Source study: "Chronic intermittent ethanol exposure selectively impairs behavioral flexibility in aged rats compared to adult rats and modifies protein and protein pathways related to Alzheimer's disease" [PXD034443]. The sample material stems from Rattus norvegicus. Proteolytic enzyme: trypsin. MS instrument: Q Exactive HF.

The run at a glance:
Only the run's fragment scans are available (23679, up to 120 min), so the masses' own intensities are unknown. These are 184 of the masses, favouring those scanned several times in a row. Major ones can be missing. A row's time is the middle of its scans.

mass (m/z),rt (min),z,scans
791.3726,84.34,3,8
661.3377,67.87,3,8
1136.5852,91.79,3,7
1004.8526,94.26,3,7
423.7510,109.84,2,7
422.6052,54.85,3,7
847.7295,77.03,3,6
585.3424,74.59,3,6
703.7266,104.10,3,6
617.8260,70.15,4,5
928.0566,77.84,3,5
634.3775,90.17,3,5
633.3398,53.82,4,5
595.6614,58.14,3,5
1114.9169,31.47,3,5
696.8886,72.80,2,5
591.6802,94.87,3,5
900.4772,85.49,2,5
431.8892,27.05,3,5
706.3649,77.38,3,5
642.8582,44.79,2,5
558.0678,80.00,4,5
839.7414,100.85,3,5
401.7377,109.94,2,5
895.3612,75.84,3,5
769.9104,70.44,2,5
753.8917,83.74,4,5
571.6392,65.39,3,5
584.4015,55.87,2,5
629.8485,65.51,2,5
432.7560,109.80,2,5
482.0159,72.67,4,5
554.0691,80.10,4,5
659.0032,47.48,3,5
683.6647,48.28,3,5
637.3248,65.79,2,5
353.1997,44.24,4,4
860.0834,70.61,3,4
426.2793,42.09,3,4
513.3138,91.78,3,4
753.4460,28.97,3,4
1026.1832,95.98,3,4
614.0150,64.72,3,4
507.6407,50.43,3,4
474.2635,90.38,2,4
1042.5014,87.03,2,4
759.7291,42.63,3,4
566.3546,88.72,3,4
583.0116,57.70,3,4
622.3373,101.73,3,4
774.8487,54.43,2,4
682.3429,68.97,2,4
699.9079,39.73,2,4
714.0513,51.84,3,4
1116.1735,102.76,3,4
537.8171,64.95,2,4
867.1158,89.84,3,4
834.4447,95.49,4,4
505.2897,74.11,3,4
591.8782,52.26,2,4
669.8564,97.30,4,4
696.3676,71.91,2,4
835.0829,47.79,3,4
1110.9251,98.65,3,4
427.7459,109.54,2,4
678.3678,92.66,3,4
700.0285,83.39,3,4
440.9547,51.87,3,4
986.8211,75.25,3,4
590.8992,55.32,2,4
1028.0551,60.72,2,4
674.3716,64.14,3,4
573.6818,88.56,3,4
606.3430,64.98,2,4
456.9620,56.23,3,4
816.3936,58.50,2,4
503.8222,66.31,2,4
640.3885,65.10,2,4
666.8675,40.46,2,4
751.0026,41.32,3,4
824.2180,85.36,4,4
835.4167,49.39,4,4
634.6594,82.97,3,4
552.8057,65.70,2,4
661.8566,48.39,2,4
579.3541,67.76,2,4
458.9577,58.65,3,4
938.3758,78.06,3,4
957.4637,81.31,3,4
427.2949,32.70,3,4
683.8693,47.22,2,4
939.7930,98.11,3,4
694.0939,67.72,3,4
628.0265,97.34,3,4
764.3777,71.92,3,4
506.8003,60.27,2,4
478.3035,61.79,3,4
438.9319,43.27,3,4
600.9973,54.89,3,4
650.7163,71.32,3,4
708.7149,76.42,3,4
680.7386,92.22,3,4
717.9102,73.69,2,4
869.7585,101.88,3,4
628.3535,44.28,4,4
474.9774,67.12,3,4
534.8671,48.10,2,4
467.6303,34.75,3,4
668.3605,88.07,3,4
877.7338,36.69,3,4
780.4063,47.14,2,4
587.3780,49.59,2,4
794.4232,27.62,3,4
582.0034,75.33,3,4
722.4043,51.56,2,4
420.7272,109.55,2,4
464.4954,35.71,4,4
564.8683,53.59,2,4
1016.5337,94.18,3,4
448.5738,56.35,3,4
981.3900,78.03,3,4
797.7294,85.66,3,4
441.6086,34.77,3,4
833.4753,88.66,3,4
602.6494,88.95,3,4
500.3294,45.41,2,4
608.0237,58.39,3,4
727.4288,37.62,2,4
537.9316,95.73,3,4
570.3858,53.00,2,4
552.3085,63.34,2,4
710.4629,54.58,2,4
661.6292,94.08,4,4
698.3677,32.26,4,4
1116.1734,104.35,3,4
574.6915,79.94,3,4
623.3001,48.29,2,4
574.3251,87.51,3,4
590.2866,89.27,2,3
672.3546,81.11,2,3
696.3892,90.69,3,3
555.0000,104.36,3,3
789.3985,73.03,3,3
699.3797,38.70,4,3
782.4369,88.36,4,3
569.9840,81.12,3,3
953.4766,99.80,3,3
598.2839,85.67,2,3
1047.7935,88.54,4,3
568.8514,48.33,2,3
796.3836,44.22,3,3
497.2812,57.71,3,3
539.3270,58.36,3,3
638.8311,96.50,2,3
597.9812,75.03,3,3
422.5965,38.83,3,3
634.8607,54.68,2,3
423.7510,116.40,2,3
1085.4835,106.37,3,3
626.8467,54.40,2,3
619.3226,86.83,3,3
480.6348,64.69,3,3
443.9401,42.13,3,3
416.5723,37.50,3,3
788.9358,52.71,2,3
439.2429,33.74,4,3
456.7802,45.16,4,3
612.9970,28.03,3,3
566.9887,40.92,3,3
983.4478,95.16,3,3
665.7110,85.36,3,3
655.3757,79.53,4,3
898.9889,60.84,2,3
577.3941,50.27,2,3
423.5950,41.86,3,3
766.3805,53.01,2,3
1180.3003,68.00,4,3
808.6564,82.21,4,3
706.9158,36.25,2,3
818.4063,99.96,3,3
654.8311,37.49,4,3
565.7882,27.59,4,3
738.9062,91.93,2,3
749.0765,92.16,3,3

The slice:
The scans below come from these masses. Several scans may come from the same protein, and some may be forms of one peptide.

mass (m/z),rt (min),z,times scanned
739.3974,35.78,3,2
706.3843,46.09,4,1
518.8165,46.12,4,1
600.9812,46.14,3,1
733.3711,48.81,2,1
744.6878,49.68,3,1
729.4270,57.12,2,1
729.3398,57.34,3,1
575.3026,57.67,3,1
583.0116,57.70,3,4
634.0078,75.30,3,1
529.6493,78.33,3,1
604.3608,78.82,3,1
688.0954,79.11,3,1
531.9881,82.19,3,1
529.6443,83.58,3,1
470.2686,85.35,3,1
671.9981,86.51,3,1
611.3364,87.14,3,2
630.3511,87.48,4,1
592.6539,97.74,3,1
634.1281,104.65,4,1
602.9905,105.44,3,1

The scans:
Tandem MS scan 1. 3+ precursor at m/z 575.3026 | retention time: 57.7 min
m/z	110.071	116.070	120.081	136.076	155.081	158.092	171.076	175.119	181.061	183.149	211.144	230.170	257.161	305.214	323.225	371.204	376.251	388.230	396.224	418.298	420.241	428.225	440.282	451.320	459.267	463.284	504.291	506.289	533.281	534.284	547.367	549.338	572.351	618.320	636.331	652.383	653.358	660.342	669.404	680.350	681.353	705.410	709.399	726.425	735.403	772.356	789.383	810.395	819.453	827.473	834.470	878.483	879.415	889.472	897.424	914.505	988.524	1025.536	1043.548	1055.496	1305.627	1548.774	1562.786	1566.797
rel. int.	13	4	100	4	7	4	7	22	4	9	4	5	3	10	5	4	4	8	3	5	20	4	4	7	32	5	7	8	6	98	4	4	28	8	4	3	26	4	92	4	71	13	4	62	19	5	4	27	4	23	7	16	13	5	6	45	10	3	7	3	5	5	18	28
Leading candidate: [TMTpro]-DNFESTGPLANVR [near certain]
Assigned peaks: 120.081 is Imm-F | 155.081 is int GP | 158.092 is y1-NH3 | 175.119 is y1 | 183.149 is int PL-CO | 211.144 is int PL | 257.161 is y2-NH3 | 305.214 is intact tag | 371.204 is y3-NH3 | 388.230 is y3 | 396.224 is int PLAN | 420.241 is b1 | 459.267 is y4 | 506.289 is a2 | 534.284 is b2 | 572.351 is y5 | 652.383 is y6-NH3 | 653.358 is a3 | 669.404 is y6 | 681.353 is b3 | 709.399 is y7-NH3 | 726.425 is y7 | 810.395 is b4 | 827.473 is y8 | 879.415 is b5-H2O | 897.424 is b5 | 914.505 is y9 | 1025.536 is y10-H2O | 1043.548 is y10 | 1055.496 is b7

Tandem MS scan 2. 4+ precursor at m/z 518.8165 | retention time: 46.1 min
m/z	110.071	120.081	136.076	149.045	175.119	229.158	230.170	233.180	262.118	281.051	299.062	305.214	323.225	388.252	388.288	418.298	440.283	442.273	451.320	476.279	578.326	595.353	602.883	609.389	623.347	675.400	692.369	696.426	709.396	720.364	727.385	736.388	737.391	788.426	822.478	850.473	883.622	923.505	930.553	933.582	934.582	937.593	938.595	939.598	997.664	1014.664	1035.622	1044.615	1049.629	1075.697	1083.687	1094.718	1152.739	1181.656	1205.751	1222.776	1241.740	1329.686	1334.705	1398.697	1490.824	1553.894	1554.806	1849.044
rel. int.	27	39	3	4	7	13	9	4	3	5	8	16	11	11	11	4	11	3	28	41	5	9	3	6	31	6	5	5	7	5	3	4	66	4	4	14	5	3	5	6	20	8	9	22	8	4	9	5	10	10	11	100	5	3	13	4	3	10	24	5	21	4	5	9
Leading candidate: [TMTpro]-GNFNIQPNK[TMTpro]K[TMTpro] [near certain]
Assigned peaks: 120.081 is Imm-F | 262.118 is int NF | 305.214 is intact tag | 451.320 is y1 | 476.279 is b2 | 595.353 is a3 | 623.347 is b3 | 709.396 is a4 | 720.364 is b4-NH3 | 737.391 is b4 | 822.478 is a5 | 850.473 is b5 | 883.622 is y2 | 997.664 is y3 | 1094.718 is y4 | 1205.751 is y5-NH3 | 1222.776 is y5

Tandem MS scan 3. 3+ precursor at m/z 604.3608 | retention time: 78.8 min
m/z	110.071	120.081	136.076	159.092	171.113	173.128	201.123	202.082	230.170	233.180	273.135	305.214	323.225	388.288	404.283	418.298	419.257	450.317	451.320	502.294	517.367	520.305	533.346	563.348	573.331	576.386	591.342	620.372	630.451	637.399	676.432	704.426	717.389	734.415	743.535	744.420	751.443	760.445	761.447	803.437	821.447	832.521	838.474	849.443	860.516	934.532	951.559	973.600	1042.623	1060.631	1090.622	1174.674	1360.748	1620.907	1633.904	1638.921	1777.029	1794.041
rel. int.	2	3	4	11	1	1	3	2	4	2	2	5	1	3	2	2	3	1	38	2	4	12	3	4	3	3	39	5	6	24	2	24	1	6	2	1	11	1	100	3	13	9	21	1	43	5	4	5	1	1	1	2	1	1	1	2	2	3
Leading candidate: [TMTpro]-NTALGVISNWK[TMTpro] [near certain]
Assigned peaks: 159.092 is Imm-W | 171.113 is int LG | 173.128 is int IS-CO | 201.123 is int IS | 202.082 is int SN | 305.214 is intact tag | 419.257 is b1 | 451.320 is y1 | 502.294 is b2-H2O | 520.305 is b2 | 563.348 is a3 | 573.331 is b3-H2O | 591.342 is b3 | 620.372 is y2-NH3 | 637.399 is y2 | 676.432 is a4 | 704.426 is b4 | 734.415 is y3-NH3 | 744.420 is b5-NH3 | 751.443 is y3 | 761.447 is b5 | 821.447 is y4-NH3 | 832.521 is a6 | 838.474 is y4 | 860.516 is b6 | 934.532 is y5-NH3 | 951.559 is y5 | 973.600 is b7 | 1042.623 is b8-H2O | 1060.631 is b8 | 1090.622 is y7-NH3 | 1174.674 is b9 | 1360.748 is b10

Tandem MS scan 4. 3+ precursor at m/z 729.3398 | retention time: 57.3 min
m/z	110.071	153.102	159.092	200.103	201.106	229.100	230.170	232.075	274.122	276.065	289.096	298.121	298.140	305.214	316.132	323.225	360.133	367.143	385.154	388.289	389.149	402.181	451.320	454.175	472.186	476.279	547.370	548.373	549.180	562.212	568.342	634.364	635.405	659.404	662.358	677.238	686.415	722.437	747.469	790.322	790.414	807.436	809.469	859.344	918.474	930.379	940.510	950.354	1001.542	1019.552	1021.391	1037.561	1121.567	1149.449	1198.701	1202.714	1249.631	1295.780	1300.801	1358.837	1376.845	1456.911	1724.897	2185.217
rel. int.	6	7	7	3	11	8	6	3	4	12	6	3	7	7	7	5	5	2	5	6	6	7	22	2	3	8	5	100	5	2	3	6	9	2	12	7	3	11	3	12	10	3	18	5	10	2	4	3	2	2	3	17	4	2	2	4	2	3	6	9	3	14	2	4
Leading candidate: DC[Carbamidomethyl]LC[Carbamidomethyl]QLC[Carbamidomethyl]AQPMSSSPK[TMTpro] [near certain]
Assigned peaks: 200.103 is int AQ | 201.106 is int PM-CO | 229.100 is int PM | 232.075 is int C[Carbamidomethyl]A | 274.122 is int C[Carbamidomethyl]L | 276.065 is b2 | 289.096 is int C[Carbamidomethyl]Q | 298.121 is int PMS-H2O | 305.214 is intact tag | 316.132 is int PMS | 360.133 is int C[Carbamidomethyl]AQ | 389.149 is b3 | 402.181 is int LC[Carbamidomethyl]Q | 451.320 is y1 | 548.373 is y2 | 549.180 is b4 | 562.212 is int C[Carbamidomethyl]LC[Carbamidomethyl]Q | 635.405 is y3 | 677.238 is b5 | 722.437 is y4 | 790.322 is b6 | 809.469 is y5 | 940.510 is y6 | 950.354 is b7 | 1019.552 is y7-H2O | 1021.391 is b8 | 1037.561 is y7 | 1149.449 is b9

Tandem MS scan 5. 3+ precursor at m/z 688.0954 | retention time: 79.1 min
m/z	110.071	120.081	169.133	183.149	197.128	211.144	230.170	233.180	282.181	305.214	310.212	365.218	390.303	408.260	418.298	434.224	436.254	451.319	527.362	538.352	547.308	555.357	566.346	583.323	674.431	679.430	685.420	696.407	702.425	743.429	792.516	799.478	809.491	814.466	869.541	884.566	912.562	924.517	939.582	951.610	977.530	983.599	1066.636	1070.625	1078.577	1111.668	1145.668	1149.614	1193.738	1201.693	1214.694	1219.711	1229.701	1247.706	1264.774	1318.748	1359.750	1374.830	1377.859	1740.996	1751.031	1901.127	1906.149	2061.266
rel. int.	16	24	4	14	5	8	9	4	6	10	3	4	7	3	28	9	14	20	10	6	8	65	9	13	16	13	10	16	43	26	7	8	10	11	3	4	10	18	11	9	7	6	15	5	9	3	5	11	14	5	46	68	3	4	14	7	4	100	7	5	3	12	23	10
Leading candidate: [TMTpro]-K[TMTpro]VDIEAIFSK[TMTpro] [very likely]
Assigned peaks: 120.081 is Imm-F | 305.214 is intact tag | 451.319 is y1 | 538.352 is y2 | 685.420 is y3 | 869.541 is y5 | 951.610 is b3 | 1111.668 is y7 | 1193.738 is b5 | 1264.774 is b6 | 1377.859 is b7

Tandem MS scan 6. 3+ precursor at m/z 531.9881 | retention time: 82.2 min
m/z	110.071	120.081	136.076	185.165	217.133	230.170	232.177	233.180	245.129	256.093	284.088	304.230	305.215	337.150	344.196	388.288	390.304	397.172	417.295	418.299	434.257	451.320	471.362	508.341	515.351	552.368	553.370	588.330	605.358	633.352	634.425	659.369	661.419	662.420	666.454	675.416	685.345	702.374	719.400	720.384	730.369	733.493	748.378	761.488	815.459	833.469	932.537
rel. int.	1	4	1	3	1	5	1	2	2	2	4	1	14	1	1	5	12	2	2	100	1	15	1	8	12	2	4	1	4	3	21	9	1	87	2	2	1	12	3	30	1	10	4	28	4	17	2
Leading candidate: [TMTpro]-LPFVIN[Ammonia-loss]DGK[TMTpro] [likely]
Assigned peaks: 120.081 is Imm-F | 217.133 is int PF-CO | 245.129 is int PF | 305.215 is intact tag | 344.196 is int PFV | 390.304 is a1 | 418.299 is b1 | 451.320 is y1 | 508.341 is y2 | 515.351 is b2 | 605.358 is y3-H2O | 634.425 is a3 | 662.420 is b3 | 702.374 is y4-H2O | 720.384 is y4 | 733.493 is a4 | 761.488 is b4 | 815.459 is y5-H2O | 833.469 is y5 | 932.537 is y6

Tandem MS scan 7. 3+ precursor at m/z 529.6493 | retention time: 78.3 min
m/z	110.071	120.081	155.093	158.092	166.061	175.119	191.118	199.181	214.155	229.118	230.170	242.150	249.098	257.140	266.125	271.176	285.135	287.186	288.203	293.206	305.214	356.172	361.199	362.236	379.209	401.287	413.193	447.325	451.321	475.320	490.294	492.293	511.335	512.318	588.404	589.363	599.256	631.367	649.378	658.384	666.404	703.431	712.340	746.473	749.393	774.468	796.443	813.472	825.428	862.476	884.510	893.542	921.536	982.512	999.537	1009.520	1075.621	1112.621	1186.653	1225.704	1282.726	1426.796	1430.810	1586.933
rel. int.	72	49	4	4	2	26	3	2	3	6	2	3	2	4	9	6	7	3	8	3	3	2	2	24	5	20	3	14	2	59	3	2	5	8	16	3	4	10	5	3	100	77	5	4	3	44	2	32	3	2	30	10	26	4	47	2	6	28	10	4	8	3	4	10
Leading candidate: [TMTpro]-GIIDAFHQIIR [near certain]
Assigned peaks: 110.071 is Imm-H | 120.081 is Imm-F | 158.092 is y1-NH3 | 175.119 is y1 | 214.155 is int QI-CO | 229.118 is int ID | 242.150 is int QI | 257.140 is int FH-CO | 266.125 is int HQ | 271.176 is y2-NH3 | 285.135 is int FH | 288.203 is y2 | 305.214 is intact tag | 356.172 is int AFH | 362.236 is b1 | 379.209 is int HQI | 401.287 is y3 | 413.193 is int FHQ | 447.325 is a2 | 475.320 is b2 | 492.293 is int HQII | 511.335 is y4-H2O | 512.318 is y4-NH3 | 588.404 is b3 | 649.378 is y5-NH3 | 666.404 is y5 | 703.431 is b4 | 746.473 is a5 | 774.468 is b5 | 796.443 is y6-NH3 | 813.472 is y6 | 884.510 is y7 | 893.542 is a6 | 921.536 is b6 | 982.512 is y8-NH3 | 999.537 is y8 | 1112.621 is y9 | 1186.653 is b8 | 1225.704 is y10 | 1586.933 is prec

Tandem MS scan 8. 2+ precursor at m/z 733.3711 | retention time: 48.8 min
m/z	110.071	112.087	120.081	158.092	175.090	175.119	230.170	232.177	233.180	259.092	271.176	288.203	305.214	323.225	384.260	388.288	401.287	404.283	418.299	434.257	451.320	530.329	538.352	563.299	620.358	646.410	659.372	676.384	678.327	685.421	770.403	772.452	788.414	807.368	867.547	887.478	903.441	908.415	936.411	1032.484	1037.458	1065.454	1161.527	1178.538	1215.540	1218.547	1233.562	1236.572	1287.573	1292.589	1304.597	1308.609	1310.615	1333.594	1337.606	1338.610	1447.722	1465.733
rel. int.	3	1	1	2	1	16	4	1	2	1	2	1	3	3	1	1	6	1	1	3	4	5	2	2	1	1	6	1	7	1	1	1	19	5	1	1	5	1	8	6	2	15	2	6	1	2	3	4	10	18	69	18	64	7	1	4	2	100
Leading candidate: [TMTpro]-EEDEEELLR [near certain]
Assigned peaks: 112.087 is Imm-R-NH3 | 158.092 is y1-NH3 | 175.119 is y1 | 271.176 is y2-NH3 | 288.203 is y2 | 305.214 is intact tag | 384.260 is y3-NH3 | 401.287 is y3 | 434.257 is b1 | 530.329 is y4 | 563.299 is b2 | 659.372 is y5 | 678.327 is b3 | 770.403 is y6-H2O | 788.414 is y6 | 807.368 is b4 | 903.441 is y7 | 908.415 is a5 | 936.411 is b5 | 1032.484 is y8 | 1037.458 is a6 | 1065.454 is b6 | 1178.538 is b7 | 1465.733 is prec

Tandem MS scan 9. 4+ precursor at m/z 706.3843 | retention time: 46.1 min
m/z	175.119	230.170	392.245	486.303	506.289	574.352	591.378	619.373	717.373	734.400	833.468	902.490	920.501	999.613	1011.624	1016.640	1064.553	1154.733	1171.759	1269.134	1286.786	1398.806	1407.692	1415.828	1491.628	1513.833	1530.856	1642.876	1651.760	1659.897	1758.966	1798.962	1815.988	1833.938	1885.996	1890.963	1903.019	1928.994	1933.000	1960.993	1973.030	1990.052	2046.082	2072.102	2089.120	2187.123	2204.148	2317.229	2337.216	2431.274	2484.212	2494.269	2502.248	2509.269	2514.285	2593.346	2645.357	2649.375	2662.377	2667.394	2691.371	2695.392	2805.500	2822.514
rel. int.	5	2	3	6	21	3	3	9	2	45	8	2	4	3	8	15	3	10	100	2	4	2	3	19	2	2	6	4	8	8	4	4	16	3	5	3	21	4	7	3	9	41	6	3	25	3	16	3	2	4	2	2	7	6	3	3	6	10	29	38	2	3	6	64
Leading candidate: [TMTpro]-SNIDVSSGVEDEDPK[TMTpro]RPLTR [near certain]
Assigned peaks: 175.119 is y1 | 392.245 is b1 | 486.303 is y4 | 506.289 is b2 | 591.378 is a3 | 619.373 is b3 | 717.373 is b4-NH3 | 734.400 is b4 | 833.468 is b5 | 902.490 is b6-H2O | 920.501 is b6 | 1064.553 is b8 | 1154.733 is y7-NH3 | 1171.759 is y7 | 1286.786 is y8 | 1398.806 is y9-NH3 | 1407.692 is b11 | 1415.828 is y9 | 1513.833 is y10-NH3 | 1530.856 is y10 | 1642.876 is y11-NH3 | 1651.760 is b13 | 1659.897 is y11 | 1758.966 is y12 | 1798.962 is y13-NH3 | 1815.988 is y13 | 1885.996 is y14-NH3 | 1903.019 is y14 | 1973.030 is y15-NH3 | 1990.052 is y15 | 2072.102 is y16-NH3 | 2089.120 is y16 | 2187.123 is y17-NH3 | 2204.148 is y17 | 2317.229 is y18 | 2337.216 is b16 | 2431.274 is y19 | 2822.514 is prec

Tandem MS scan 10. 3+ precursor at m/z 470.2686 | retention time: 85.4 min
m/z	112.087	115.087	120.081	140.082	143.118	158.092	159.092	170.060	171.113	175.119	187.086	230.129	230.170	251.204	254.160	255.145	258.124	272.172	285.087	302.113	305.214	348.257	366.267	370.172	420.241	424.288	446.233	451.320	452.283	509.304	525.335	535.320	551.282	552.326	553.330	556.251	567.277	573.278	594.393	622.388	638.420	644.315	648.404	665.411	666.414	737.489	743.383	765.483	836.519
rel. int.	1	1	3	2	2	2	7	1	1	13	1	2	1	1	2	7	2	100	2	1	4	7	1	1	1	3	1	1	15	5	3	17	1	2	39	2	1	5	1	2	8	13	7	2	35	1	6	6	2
Leading candidate: [TMTpro]-FTLVAWDPR [near certain]
Assigned peaks: 112.087 is Imm-R-NH3 | 120.081 is Imm-F | 143.118 is int VA-CO | 158.092 is y1-NH3 | 159.092 is Imm-W | 171.113 is int VA | 175.119 is y1 | 230.129 is int AW-CO | 254.160 is y2-H2O | 255.145 is y2-NH3 | 258.124 is int AW | 272.172 is y2 | 302.113 is int WD | 305.214 is intact tag | 370.172 is y3-NH3 | 424.288 is a1 | 452.283 is b1 | 525.335 is a2 | 535.320 is b2-H2O | 553.330 is b2 | 556.251 is y4-NH3 | 573.278 is y4 | 638.420 is a3 | 644.315 is y5 | 648.404 is b3-H2O | 666.414 is b3 | 737.489 is a4 | 743.383 is y6 | 765.483 is b4 | 836.519 is b5

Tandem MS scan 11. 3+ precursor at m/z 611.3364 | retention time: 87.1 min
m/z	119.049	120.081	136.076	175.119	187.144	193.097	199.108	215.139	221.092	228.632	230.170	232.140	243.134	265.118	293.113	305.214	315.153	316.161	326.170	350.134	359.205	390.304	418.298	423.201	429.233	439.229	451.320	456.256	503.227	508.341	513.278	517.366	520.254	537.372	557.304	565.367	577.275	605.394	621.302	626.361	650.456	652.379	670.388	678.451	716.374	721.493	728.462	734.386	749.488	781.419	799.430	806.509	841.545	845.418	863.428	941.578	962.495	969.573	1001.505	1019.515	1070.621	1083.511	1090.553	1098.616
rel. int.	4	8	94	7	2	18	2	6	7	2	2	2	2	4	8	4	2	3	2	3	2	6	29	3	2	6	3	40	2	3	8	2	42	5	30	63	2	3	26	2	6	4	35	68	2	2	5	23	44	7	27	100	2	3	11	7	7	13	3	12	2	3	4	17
Leading candidate: [TMTpro]-LFLAGYELTPTM[Oxidation]R [near certain]
Assigned peaks: 120.081 is Imm-F | 136.076 is Imm-Y | 175.119 is y1 | 187.144 is int LT-CO | 193.097 is int GY-CO | 199.108 is int TP | 215.139 is int LT | 221.092 is int GY | 243.134 is int EL | 265.118 is int YE-CO | 293.113 is int YE | 305.214 is intact tag | 350.134 is int GYE | 359.205 is y3-CH4SO | 390.304 is a1 | 418.298 is b1 | 423.201 is y3 | 456.256 is y4-CH4SO | 503.227 is y4-NH3 | 520.254 is y4 | 537.372 is a2 | 557.304 is y5-CH4SO | 565.367 is b2 | 621.302 is y5 | 650.456 is a3 | 670.388 is y6-CH4SO | 678.451 is b3 | 716.374 is y6-H2O | 721.493 is a4 | 734.386 is y6 | 749.488 is b4 | 799.430 is y7-CH4SO | 806.509 is b5 | 845.418 is y7-H2O | 863.428 is y7 | 941.578 is a6 | 962.495 is y8-CH4SO | 969.573 is b6 | 1019.515 is y9-CH4SO | 1070.621 is a7 | 1083.511 is y9 | 1090.553 is y10-CH4SO | 1098.616 is b7

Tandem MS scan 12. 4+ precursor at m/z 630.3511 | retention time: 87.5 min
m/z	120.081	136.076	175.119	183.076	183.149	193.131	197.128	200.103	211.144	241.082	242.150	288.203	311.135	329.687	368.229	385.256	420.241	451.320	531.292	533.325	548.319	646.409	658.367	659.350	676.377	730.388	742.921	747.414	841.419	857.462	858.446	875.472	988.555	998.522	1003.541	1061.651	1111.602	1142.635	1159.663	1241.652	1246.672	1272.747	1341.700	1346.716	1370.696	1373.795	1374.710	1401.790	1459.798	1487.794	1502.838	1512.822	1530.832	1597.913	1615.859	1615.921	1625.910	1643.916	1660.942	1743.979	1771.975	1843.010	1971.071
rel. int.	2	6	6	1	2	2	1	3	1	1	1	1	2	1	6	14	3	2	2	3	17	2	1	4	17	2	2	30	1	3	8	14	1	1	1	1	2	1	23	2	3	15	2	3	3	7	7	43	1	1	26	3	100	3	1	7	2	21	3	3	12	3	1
Leading candidate: [TMTpro]-DIILREDLEELQAQYPIR [near certain]
Assigned peaks: 136.076 is Imm-Y | 175.119 is y1 | 183.149 is int PI-CO | 193.131 is y3++ | 200.103 is int QA | 211.144 is int PI | 242.150 is int LQ | 288.203 is y2 | 368.229 is y3-NH3 | 385.256 is y3 | 420.241 is b1 | 531.292 is y4-NH3 | 533.325 is b2 | 548.319 is y4 | 646.409 is b3 | 659.350 is y5-NH3 | 676.377 is y5 | 730.388 is y6-NH3 | 747.414 is y6 | 858.446 is y7-NH3 | 875.472 is y7 | 988.555 is y8 | 1142.635 is b7-NH3 | 1159.663 is b7 | 1272.747 is b8 | 1373.795 is a9 | 1401.790 is b9 | 1502.838 is a10 | 1512.822 is b10-H2O | 1530.832 is b10 | 1615.921 is a11 | 1625.910 is b11-H2O | 1643.916 is b11 | 1743.979 is a12 | 1771.975 is b12 | 1843.010 is b13 | 1971.071 is b14

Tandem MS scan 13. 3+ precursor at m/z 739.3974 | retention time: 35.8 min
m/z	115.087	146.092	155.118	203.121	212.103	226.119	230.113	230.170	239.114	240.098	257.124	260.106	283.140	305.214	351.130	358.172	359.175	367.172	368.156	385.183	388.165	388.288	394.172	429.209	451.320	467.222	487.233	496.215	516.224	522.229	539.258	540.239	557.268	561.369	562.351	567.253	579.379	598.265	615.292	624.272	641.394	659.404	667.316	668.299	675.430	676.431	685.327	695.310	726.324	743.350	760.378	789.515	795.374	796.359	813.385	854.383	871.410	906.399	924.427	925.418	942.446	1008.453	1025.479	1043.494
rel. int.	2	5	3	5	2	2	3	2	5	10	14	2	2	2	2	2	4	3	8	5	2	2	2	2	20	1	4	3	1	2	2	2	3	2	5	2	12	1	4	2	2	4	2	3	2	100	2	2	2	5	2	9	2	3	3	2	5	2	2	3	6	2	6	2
Leading candidate: VMQQQQQATQQQLPQK[TMTpro] [near certain]
Assigned peaks: 203.121 is a2 | 212.103 is int TQ-H2O | 226.119 is int PQ | 230.113 is int TQ | 257.124 is int QQ | 260.106 is int MQ | 305.214 is intact tag | 358.172 is int TQQ | 359.175 is b3 | 385.183 is int QQQ | 388.165 is int MQQ | 429.209 is int QQAT | 451.320 is y1 | 487.233 is b4 | 516.224 is int MQQQ | 561.369 is y2-H2O | 562.351 is y2-NH3 | 579.379 is y2 | 598.265 is b5-NH3 | 615.292 is b5 | 659.404 is y3-NH3 | 676.431 is y3 | 726.324 is b6-NH3 | 743.350 is b6 | 789.515 is y4 | 854.383 is b7-NH3 | 871.410 is b7 | 924.427 is b8-H2O | 925.418 is b8-NH3 | 942.446 is b8 | 1025.479 is b9-H2O | 1043.494 is b9

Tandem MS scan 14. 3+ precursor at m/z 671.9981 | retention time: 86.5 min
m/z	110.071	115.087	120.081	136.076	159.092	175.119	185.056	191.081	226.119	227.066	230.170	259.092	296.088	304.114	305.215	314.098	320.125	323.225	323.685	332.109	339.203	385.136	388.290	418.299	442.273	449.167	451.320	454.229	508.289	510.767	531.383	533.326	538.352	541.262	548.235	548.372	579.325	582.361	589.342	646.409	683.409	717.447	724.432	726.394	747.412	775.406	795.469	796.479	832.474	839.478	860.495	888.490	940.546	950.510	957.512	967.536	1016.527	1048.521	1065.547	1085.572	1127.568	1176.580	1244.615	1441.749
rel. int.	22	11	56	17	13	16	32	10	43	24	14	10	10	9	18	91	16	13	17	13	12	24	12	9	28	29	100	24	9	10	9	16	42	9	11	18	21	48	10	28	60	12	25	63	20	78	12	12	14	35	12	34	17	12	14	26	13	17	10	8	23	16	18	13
Leading candidate: [Acetyl]-SDSAPQLDSMGSLTMK[TMTpro] [very likely]
Assigned peaks: 227.066 is b2-H2O | 304.114 is a3 | 305.215 is intact tag | 314.098 is b3-H2O | 332.109 is b3 | 339.203 is int PQL | 385.136 is b4-H2O | 451.320 is y1 | 454.229 is int PQLD | 541.262 is int PQLDS | 582.361 is y2 | 683.409 is y3 | 940.546 is y6

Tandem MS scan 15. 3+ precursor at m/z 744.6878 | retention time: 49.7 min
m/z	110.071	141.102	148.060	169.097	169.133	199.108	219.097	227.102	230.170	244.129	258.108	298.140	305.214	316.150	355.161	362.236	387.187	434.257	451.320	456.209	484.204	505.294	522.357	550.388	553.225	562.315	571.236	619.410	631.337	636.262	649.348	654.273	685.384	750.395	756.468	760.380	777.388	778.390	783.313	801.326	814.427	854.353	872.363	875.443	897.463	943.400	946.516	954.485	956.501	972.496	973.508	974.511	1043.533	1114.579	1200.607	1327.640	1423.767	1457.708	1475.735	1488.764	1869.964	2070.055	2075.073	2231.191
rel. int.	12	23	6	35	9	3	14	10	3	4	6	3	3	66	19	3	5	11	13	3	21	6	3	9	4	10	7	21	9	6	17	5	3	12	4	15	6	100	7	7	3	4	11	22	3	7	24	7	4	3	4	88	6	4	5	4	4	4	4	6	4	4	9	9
Leading candidate: [TMTpro]-EAGSEPVPEQESTEAAPAE [near certain]
Assigned peaks: 141.102 is int AP-CO | 148.060 is y1 | 169.097 is int AP | 199.108 is int EP-CO | 219.097 is y2 | 227.102 is int EP | 258.108 is int EQ | 298.140 is y3-H2O | 305.214 is intact tag | 316.150 is y3 | 355.161 is int PEQ | 387.187 is y4 | 434.257 is b1 | 484.204 is int PEQE | 505.294 is b2 | 562.315 is b3 | 571.236 is int PEQES | 631.337 is b4-H2O | 649.348 is b4 | 750.395 is a5 | 760.380 is b5-H2O | 778.390 is b5 | 875.443 is b6 | 946.516 is a7 | 956.501 is b7-H2O | 974.511 is b7 | 1200.607 is b9 | 1457.708 is b11

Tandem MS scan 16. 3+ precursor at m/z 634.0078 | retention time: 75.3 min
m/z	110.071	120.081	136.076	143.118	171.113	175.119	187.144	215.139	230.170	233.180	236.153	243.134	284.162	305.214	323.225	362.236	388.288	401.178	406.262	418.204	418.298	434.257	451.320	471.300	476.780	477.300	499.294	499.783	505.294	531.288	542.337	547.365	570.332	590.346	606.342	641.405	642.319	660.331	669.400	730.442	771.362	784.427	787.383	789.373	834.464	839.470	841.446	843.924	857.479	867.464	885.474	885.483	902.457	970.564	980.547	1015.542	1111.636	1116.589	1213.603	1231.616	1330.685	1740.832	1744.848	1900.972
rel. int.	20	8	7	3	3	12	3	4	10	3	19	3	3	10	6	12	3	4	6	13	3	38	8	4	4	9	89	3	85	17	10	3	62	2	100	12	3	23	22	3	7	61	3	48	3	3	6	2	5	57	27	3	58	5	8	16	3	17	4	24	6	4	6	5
Leading candidate: [TMTpro]-GHAVDTLLEELGGER [near certain]
Assigned peaks: 110.071 is Imm-H | 143.118 is int AV-CO | 171.113 is int AV | 175.119 is y1 | 187.144 is int TL-CO | 215.139 is int TL | 243.134 is int LE | 305.214 is intact tag | 362.236 is b1 | 401.178 is y4-NH3 | 418.204 is y4 | 471.300 is a2 | 499.294 is b2 | 499.783 is b7++ | 531.288 is y5 | 542.337 is a3 | 570.332 is b3 | 641.405 is a4 | 642.319 is y6-H2O | 660.331 is y6 | 669.400 is b4 | 771.362 is y7-H2O | 784.427 is b5 | 789.373 is y7 | 857.479 is a6 | 867.464 is b6-H2O | 885.474 is b6 | 902.457 is y8 | 980.547 is b7-H2O | 1015.542 is y9 | 1111.636 is b8 | 1116.589 is y10 | 1213.603 is y11-H2O | 1231.616 is y11 | 1330.685 is y12

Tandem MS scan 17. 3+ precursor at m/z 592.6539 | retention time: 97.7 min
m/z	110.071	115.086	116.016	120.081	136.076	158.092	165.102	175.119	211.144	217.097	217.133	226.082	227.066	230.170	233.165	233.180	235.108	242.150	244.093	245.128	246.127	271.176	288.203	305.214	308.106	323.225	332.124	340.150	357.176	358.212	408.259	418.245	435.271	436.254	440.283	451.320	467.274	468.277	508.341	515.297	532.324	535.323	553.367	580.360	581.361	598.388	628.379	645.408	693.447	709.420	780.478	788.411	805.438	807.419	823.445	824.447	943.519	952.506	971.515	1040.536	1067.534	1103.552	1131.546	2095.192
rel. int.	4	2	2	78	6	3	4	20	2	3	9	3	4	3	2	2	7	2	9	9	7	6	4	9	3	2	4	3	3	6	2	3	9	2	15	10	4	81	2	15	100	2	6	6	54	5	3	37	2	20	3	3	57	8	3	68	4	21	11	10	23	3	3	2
Leading candidate: [TMTpro]-YIQDFC[Carbamidomethyl]LPFLR [near certain]
Assigned peaks: 120.081 is Imm-F | 136.076 is Imm-Y | 158.092 is y1-NH3 | 175.119 is y1 | 211.144 is int LP | 217.133 is int PF-CO | 242.150 is int IQ | 244.093 is int QD | 245.128 is int PF | 271.176 is y2-NH3 | 288.203 is y2 | 305.214 is intact tag | 308.106 is int FC[Carbamidomethyl] | 357.176 is int IQD | 358.212 is int LPF | 418.245 is y3-NH3 | 435.271 is y3 | 440.283 is a1 | 468.277 is b1 | 515.297 is y4-NH3 | 532.324 is y4 | 553.367 is a2 | 581.361 is b2 | 628.379 is y5-NH3 | 645.408 is y5 | 709.420 is b3 | 788.411 is y6-NH3 | 805.438 is y6 | 807.419 is b4-NH3 | 824.447 is b4 | 943.519 is a5 | 952.506 is y7 | 971.515 is b5 | 1067.534 is y8 | 1103.552 is a6 | 1131.546 is b6

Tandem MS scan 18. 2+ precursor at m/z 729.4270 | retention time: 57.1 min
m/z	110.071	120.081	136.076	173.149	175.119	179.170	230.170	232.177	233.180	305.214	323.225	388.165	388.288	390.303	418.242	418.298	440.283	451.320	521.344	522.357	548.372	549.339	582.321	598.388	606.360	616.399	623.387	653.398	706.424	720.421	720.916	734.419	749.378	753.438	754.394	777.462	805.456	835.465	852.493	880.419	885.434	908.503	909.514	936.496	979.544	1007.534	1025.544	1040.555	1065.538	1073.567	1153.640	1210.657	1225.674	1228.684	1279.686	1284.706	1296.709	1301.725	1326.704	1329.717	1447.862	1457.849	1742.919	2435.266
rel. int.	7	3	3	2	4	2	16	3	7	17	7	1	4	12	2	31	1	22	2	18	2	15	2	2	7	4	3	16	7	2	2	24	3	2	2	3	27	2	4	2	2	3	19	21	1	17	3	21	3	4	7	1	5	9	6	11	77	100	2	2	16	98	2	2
Leading candidate: [TMTpro]-LMGQAMAK[TMTpro] [near certain]
Assigned peaks: 305.214 is intact tag | 388.165 is int MGQA | 390.303 is a1 | 418.298 is b1 | 451.320 is y1 | 521.344 is a2 | 522.357 is y2 | 549.339 is b2 | 606.360 is b3 | 653.398 is y3 | 706.424 is y4-H2O | 720.421 is prec-H2O++ | 720.916 is prec-NH3++ | 734.419 is b4 | 777.462 is a5 | 805.456 is b5 | 835.465 is y5-NH3 | 852.493 is y5 | 908.503 is a6 | 909.514 is y6 | 936.496 is b6 | 979.544 is a7 | 1007.534 is b7 | 1040.555 is y7 | 1457.849 is prec

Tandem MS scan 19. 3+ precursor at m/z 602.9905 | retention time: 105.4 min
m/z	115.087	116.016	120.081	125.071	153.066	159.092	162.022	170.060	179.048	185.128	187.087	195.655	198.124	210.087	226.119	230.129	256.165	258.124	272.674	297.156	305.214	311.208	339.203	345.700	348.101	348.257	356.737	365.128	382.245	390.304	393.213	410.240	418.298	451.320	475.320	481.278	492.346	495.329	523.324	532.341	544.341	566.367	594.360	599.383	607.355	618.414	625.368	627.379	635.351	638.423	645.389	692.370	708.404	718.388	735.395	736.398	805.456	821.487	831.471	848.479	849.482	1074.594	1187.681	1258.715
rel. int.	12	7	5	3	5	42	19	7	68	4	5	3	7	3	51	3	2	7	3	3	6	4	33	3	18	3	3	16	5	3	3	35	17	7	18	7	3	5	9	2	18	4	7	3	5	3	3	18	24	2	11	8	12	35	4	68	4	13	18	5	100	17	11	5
Leading candidate: [TMTpro]-LGC[Carbamidomethyl]TLPQLAIAWC[Carbamidomethyl] [near certain]
Assigned peaks: 159.092 is Imm-W | 179.048 is y1 | 185.128 is int LA | 198.124 is int PQ-CO | 226.119 is int PQ | 230.129 is int AW-CO | 256.165 is int AIA | 258.124 is int AW | 305.214 is intact tag | 339.203 is int LPQ | 365.128 is y2 | 390.304 is a1 | 410.240 is int PQLA | 418.298 is b1 | 475.320 is b2 | 523.324 is int PQLAI | 594.360 is int PQLAIA | 607.355 is a3 | 635.351 is b3 | 708.404 is a4 | 718.388 is b4-H2O | 736.398 is b4 | 821.487 is a5 | 831.471 is b5-H2O | 849.482 is b5 | 1074.594 is b7 | 1187.681 is b8 | 1258.715 is b9

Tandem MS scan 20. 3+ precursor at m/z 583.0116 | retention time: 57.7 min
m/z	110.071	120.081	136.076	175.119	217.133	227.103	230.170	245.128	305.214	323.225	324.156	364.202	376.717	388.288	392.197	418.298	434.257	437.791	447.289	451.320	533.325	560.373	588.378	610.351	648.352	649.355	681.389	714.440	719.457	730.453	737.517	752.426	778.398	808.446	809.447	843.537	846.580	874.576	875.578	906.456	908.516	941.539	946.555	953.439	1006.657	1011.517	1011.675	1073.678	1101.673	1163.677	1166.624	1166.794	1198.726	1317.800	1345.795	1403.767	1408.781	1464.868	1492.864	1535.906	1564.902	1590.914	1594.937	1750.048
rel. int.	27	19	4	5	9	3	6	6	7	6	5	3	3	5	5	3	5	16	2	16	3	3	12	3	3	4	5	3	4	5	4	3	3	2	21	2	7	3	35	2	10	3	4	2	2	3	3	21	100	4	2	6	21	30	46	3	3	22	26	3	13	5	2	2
Leading candidate: unidentified

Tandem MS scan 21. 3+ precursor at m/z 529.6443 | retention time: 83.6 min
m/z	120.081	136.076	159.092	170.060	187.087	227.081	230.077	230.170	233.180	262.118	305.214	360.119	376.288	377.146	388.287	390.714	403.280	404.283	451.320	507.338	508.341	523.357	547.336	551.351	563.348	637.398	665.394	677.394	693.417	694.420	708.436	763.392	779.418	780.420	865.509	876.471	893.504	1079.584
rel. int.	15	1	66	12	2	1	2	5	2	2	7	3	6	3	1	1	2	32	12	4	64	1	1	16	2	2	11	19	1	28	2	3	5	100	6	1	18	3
Leading candidate: [TMTpro]-VFNDLWGK[TMTpro] [near certain]
Assigned peaks: 120.081 is Imm-F | 159.092 is Imm-W | 230.077 is int ND | 262.118 is int FN | 305.214 is intact tag | 376.288 is a1 | 377.146 is int FND | 404.283 is b1 | 451.320 is y1 | 508.341 is y2 | 523.357 is a2 | 551.351 is b2 | 637.398 is a3 | 665.394 is b3 | 677.394 is y3-NH3 | 694.420 is y3 | 763.392 is b4-NH3 | 780.420 is b4 | 865.509 is a5 | 876.471 is b5-NH3 | 893.504 is b5 | 1079.584 is b6

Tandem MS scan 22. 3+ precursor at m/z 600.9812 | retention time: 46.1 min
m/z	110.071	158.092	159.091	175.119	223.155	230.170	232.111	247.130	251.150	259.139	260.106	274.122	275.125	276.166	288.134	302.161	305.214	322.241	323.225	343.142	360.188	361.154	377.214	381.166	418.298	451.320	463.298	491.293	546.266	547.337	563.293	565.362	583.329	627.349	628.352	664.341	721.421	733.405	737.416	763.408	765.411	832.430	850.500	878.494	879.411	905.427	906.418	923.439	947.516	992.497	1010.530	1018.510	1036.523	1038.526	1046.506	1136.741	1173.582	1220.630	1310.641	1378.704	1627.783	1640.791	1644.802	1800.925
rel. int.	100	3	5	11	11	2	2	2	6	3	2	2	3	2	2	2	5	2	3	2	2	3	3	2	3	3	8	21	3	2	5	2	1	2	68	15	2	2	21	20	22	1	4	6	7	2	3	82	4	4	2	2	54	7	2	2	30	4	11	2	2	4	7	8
Leading candidate: [TMTpro]-WHHIC[Carbamidomethyl]VTWTTR [near certain]
Assigned peaks: 110.071 is Imm-H | 158.092 is y1-NH3 | 159.091 is Imm-W | 175.119 is y1 | 223.155 is int HI-CO | 232.111 is int C[Carbamidomethyl]V-CO | 247.130 is int HH-CO | 251.150 is int HI | 259.139 is y2-NH3 | 260.106 is int C[Carbamidomethyl]V | 274.122 is int IC[Carbamidomethyl] | 275.125 is int HH | 276.166 is y2 | 288.134 is int TW | 305.214 is intact tag | 343.142 is int C[Carbamidomethyl]VT-H2O | 360.188 is y3-NH3 | 361.154 is int C[Carbamidomethyl]VT | 377.214 is y3 | 463.298 is a1 | 491.293 is b1 | 546.266 is y4-NH3 | 563.293 is y4 | 628.352 is b2 | 664.341 is y5 | 737.416 is a3 | 763.408 is y6 | 765.411 is b3 | 850.500 is a4 | 878.494 is b4 | 905.427 is y7-H2O | 906.418 is y7-NH3 | 923.439 is y7 | 1010.530 is a5 | 1018.510 is y8-H2O | 1036.523 is y8 | 1038.526 is b5 | 1173.582 is y9 | 1220.630 is b7-H2O | 1310.641 is y10 | 1800.925 is prec

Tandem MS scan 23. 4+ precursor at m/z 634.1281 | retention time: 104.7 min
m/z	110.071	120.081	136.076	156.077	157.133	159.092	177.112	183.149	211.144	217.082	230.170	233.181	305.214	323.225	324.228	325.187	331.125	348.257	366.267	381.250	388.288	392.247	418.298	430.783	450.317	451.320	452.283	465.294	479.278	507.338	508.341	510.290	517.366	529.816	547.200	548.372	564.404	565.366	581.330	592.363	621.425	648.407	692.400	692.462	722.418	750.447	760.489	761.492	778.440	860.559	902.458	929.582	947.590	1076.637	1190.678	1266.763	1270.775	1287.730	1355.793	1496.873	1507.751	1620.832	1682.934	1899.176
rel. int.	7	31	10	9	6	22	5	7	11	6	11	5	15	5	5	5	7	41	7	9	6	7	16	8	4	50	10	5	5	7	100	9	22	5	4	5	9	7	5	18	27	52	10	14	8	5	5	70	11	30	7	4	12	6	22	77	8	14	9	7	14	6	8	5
Leading candidate: [TMTpro]-IVMLVSENPLLADAAALGK[TMTpro] [near certain]
Assigned peaks: 183.149 is int PL-CO | 211.144 is int PL | 217.082 is int SE | 305.214 is intact tag | 324.228 is int PLL | 325.187 is int NPL | 331.125 is int SEN | 418.298 is b1 | 451.320 is y1 | 508.341 is y2 | 510.290 is int PLLAD | 517.366 is b2 | 581.330 is int PLLADA | 621.425 is y3 | 648.407 is b3 | 692.462 is y4 | 761.492 is b4 | 860.559 is b5 | 929.582 is b6-H2O | 947.590 is b6 | 1076.637 is b7 | 1190.678 is b8 | 1287.730 is b9 | 1496.873 is b11-NH3 | 1682.934 is b13-NH3

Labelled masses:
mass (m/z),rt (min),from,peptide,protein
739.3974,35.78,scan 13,VMQQQQQATQQQLPQK[TMTpro],Sf3a1
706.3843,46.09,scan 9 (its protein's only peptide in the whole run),[TMTpro]-SNIDVSSGVEDEDPK[TMTpro]RPLTR,Pitpnm3 (rests on one peptide)
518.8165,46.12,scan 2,[TMTpro]-GNFNIQPNK[TMTpro]K[TMTpro],Cyb5r1
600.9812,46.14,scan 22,[TMTpro]-WHHIC[Carbamidomethyl]VTWTTR,Nptx1
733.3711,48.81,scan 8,[TMTpro]-EEDEEELLR,Ablim1
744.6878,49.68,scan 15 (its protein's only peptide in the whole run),[TMTpro]-EAGSEPVPEQESTEAAPAE,Fip1l1 (rests on one peptide)
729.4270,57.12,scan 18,[TMTpro]-LMGQAMAK[TMTpro],Nos1
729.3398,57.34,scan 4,DC[Carbamidomethyl]LC[Carbamidomethyl]QLC[Carbamidomethyl]AQPMSSSPK[TMTpro],Ablim1
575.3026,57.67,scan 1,[TMTpro]-DNFESTGPLANVR,Nos1
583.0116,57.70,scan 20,unknown,-
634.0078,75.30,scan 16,[TMTpro]-GHAVDTLLEELGGER,Nos1
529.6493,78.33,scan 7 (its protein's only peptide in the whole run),[TMTpro]-GIIDAFHQIIR,Slc25a17 (rests on one peptide)
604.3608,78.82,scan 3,[TMTpro]-NTALGVISNWK[TMTpro],Nos1
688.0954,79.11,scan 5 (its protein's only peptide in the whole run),[TMTpro]-K[TMTpro]VDIEAIFSK[TMTpro],Ralyl (rests on one peptide)
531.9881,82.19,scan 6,[TMTpro]-LPFVIN[Ammonia-loss]DGK[TMTpro] (uncertain),"Nptx1, if the peptide is right"
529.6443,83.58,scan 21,[TMTpro]-VFNDLWGK[TMTpro],Nos1
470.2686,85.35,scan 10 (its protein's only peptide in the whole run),[TMTpro]-FTLVAWDPR,Bphl (rests on one peptide)
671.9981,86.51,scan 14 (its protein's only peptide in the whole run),[Acetyl]-SDSAPQLDSMGSLTMK[TMTpro],Itch (rests on one peptide)
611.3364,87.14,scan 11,[TMTpro]-LFLAGYELTPTM[Oxidation]R,Vps26b
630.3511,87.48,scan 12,[TMTpro]-DIILREDLEELQAQYPIR,Cyb5r1
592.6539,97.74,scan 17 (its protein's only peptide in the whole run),[TMTpro]-YIQDFC[Carbamidomethyl]LPFLR,Ubr3 (rests on one peptide)
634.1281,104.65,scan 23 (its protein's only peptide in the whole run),[TMTpro]-IVMLVSENPLLADAAALGK[TMTpro],Ankmy2 (rests on one peptide)
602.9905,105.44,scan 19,[TMTpro]-LGC[Carbamidomethyl]TLPQLAIAWC[Carbamidomethyl],Kcnab2

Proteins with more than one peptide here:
- Scans 1, 3, 16, 18 and 21: 5 peptides of Nitric oxide synthase 1 (Nos1, P29476). These scans cover residues 256-263, 744-751, 866-878, 896-910 and 1070-1080 of its 1429 residues.
- Scans 2 and 12: 2 peptides of NADH-cytochrome b5 reductase 1 (Cyb5r1, Q5EB81). These scans cover residues 159-168 and 219-236 of its 305 residues.
- Scans 4 and 8: 2 peptides of Actin-binding LIM protein 1 (Ablim1, A0A8I5Y6A1). These scans cover residues 230-245 and 701-709 of its 889 residues.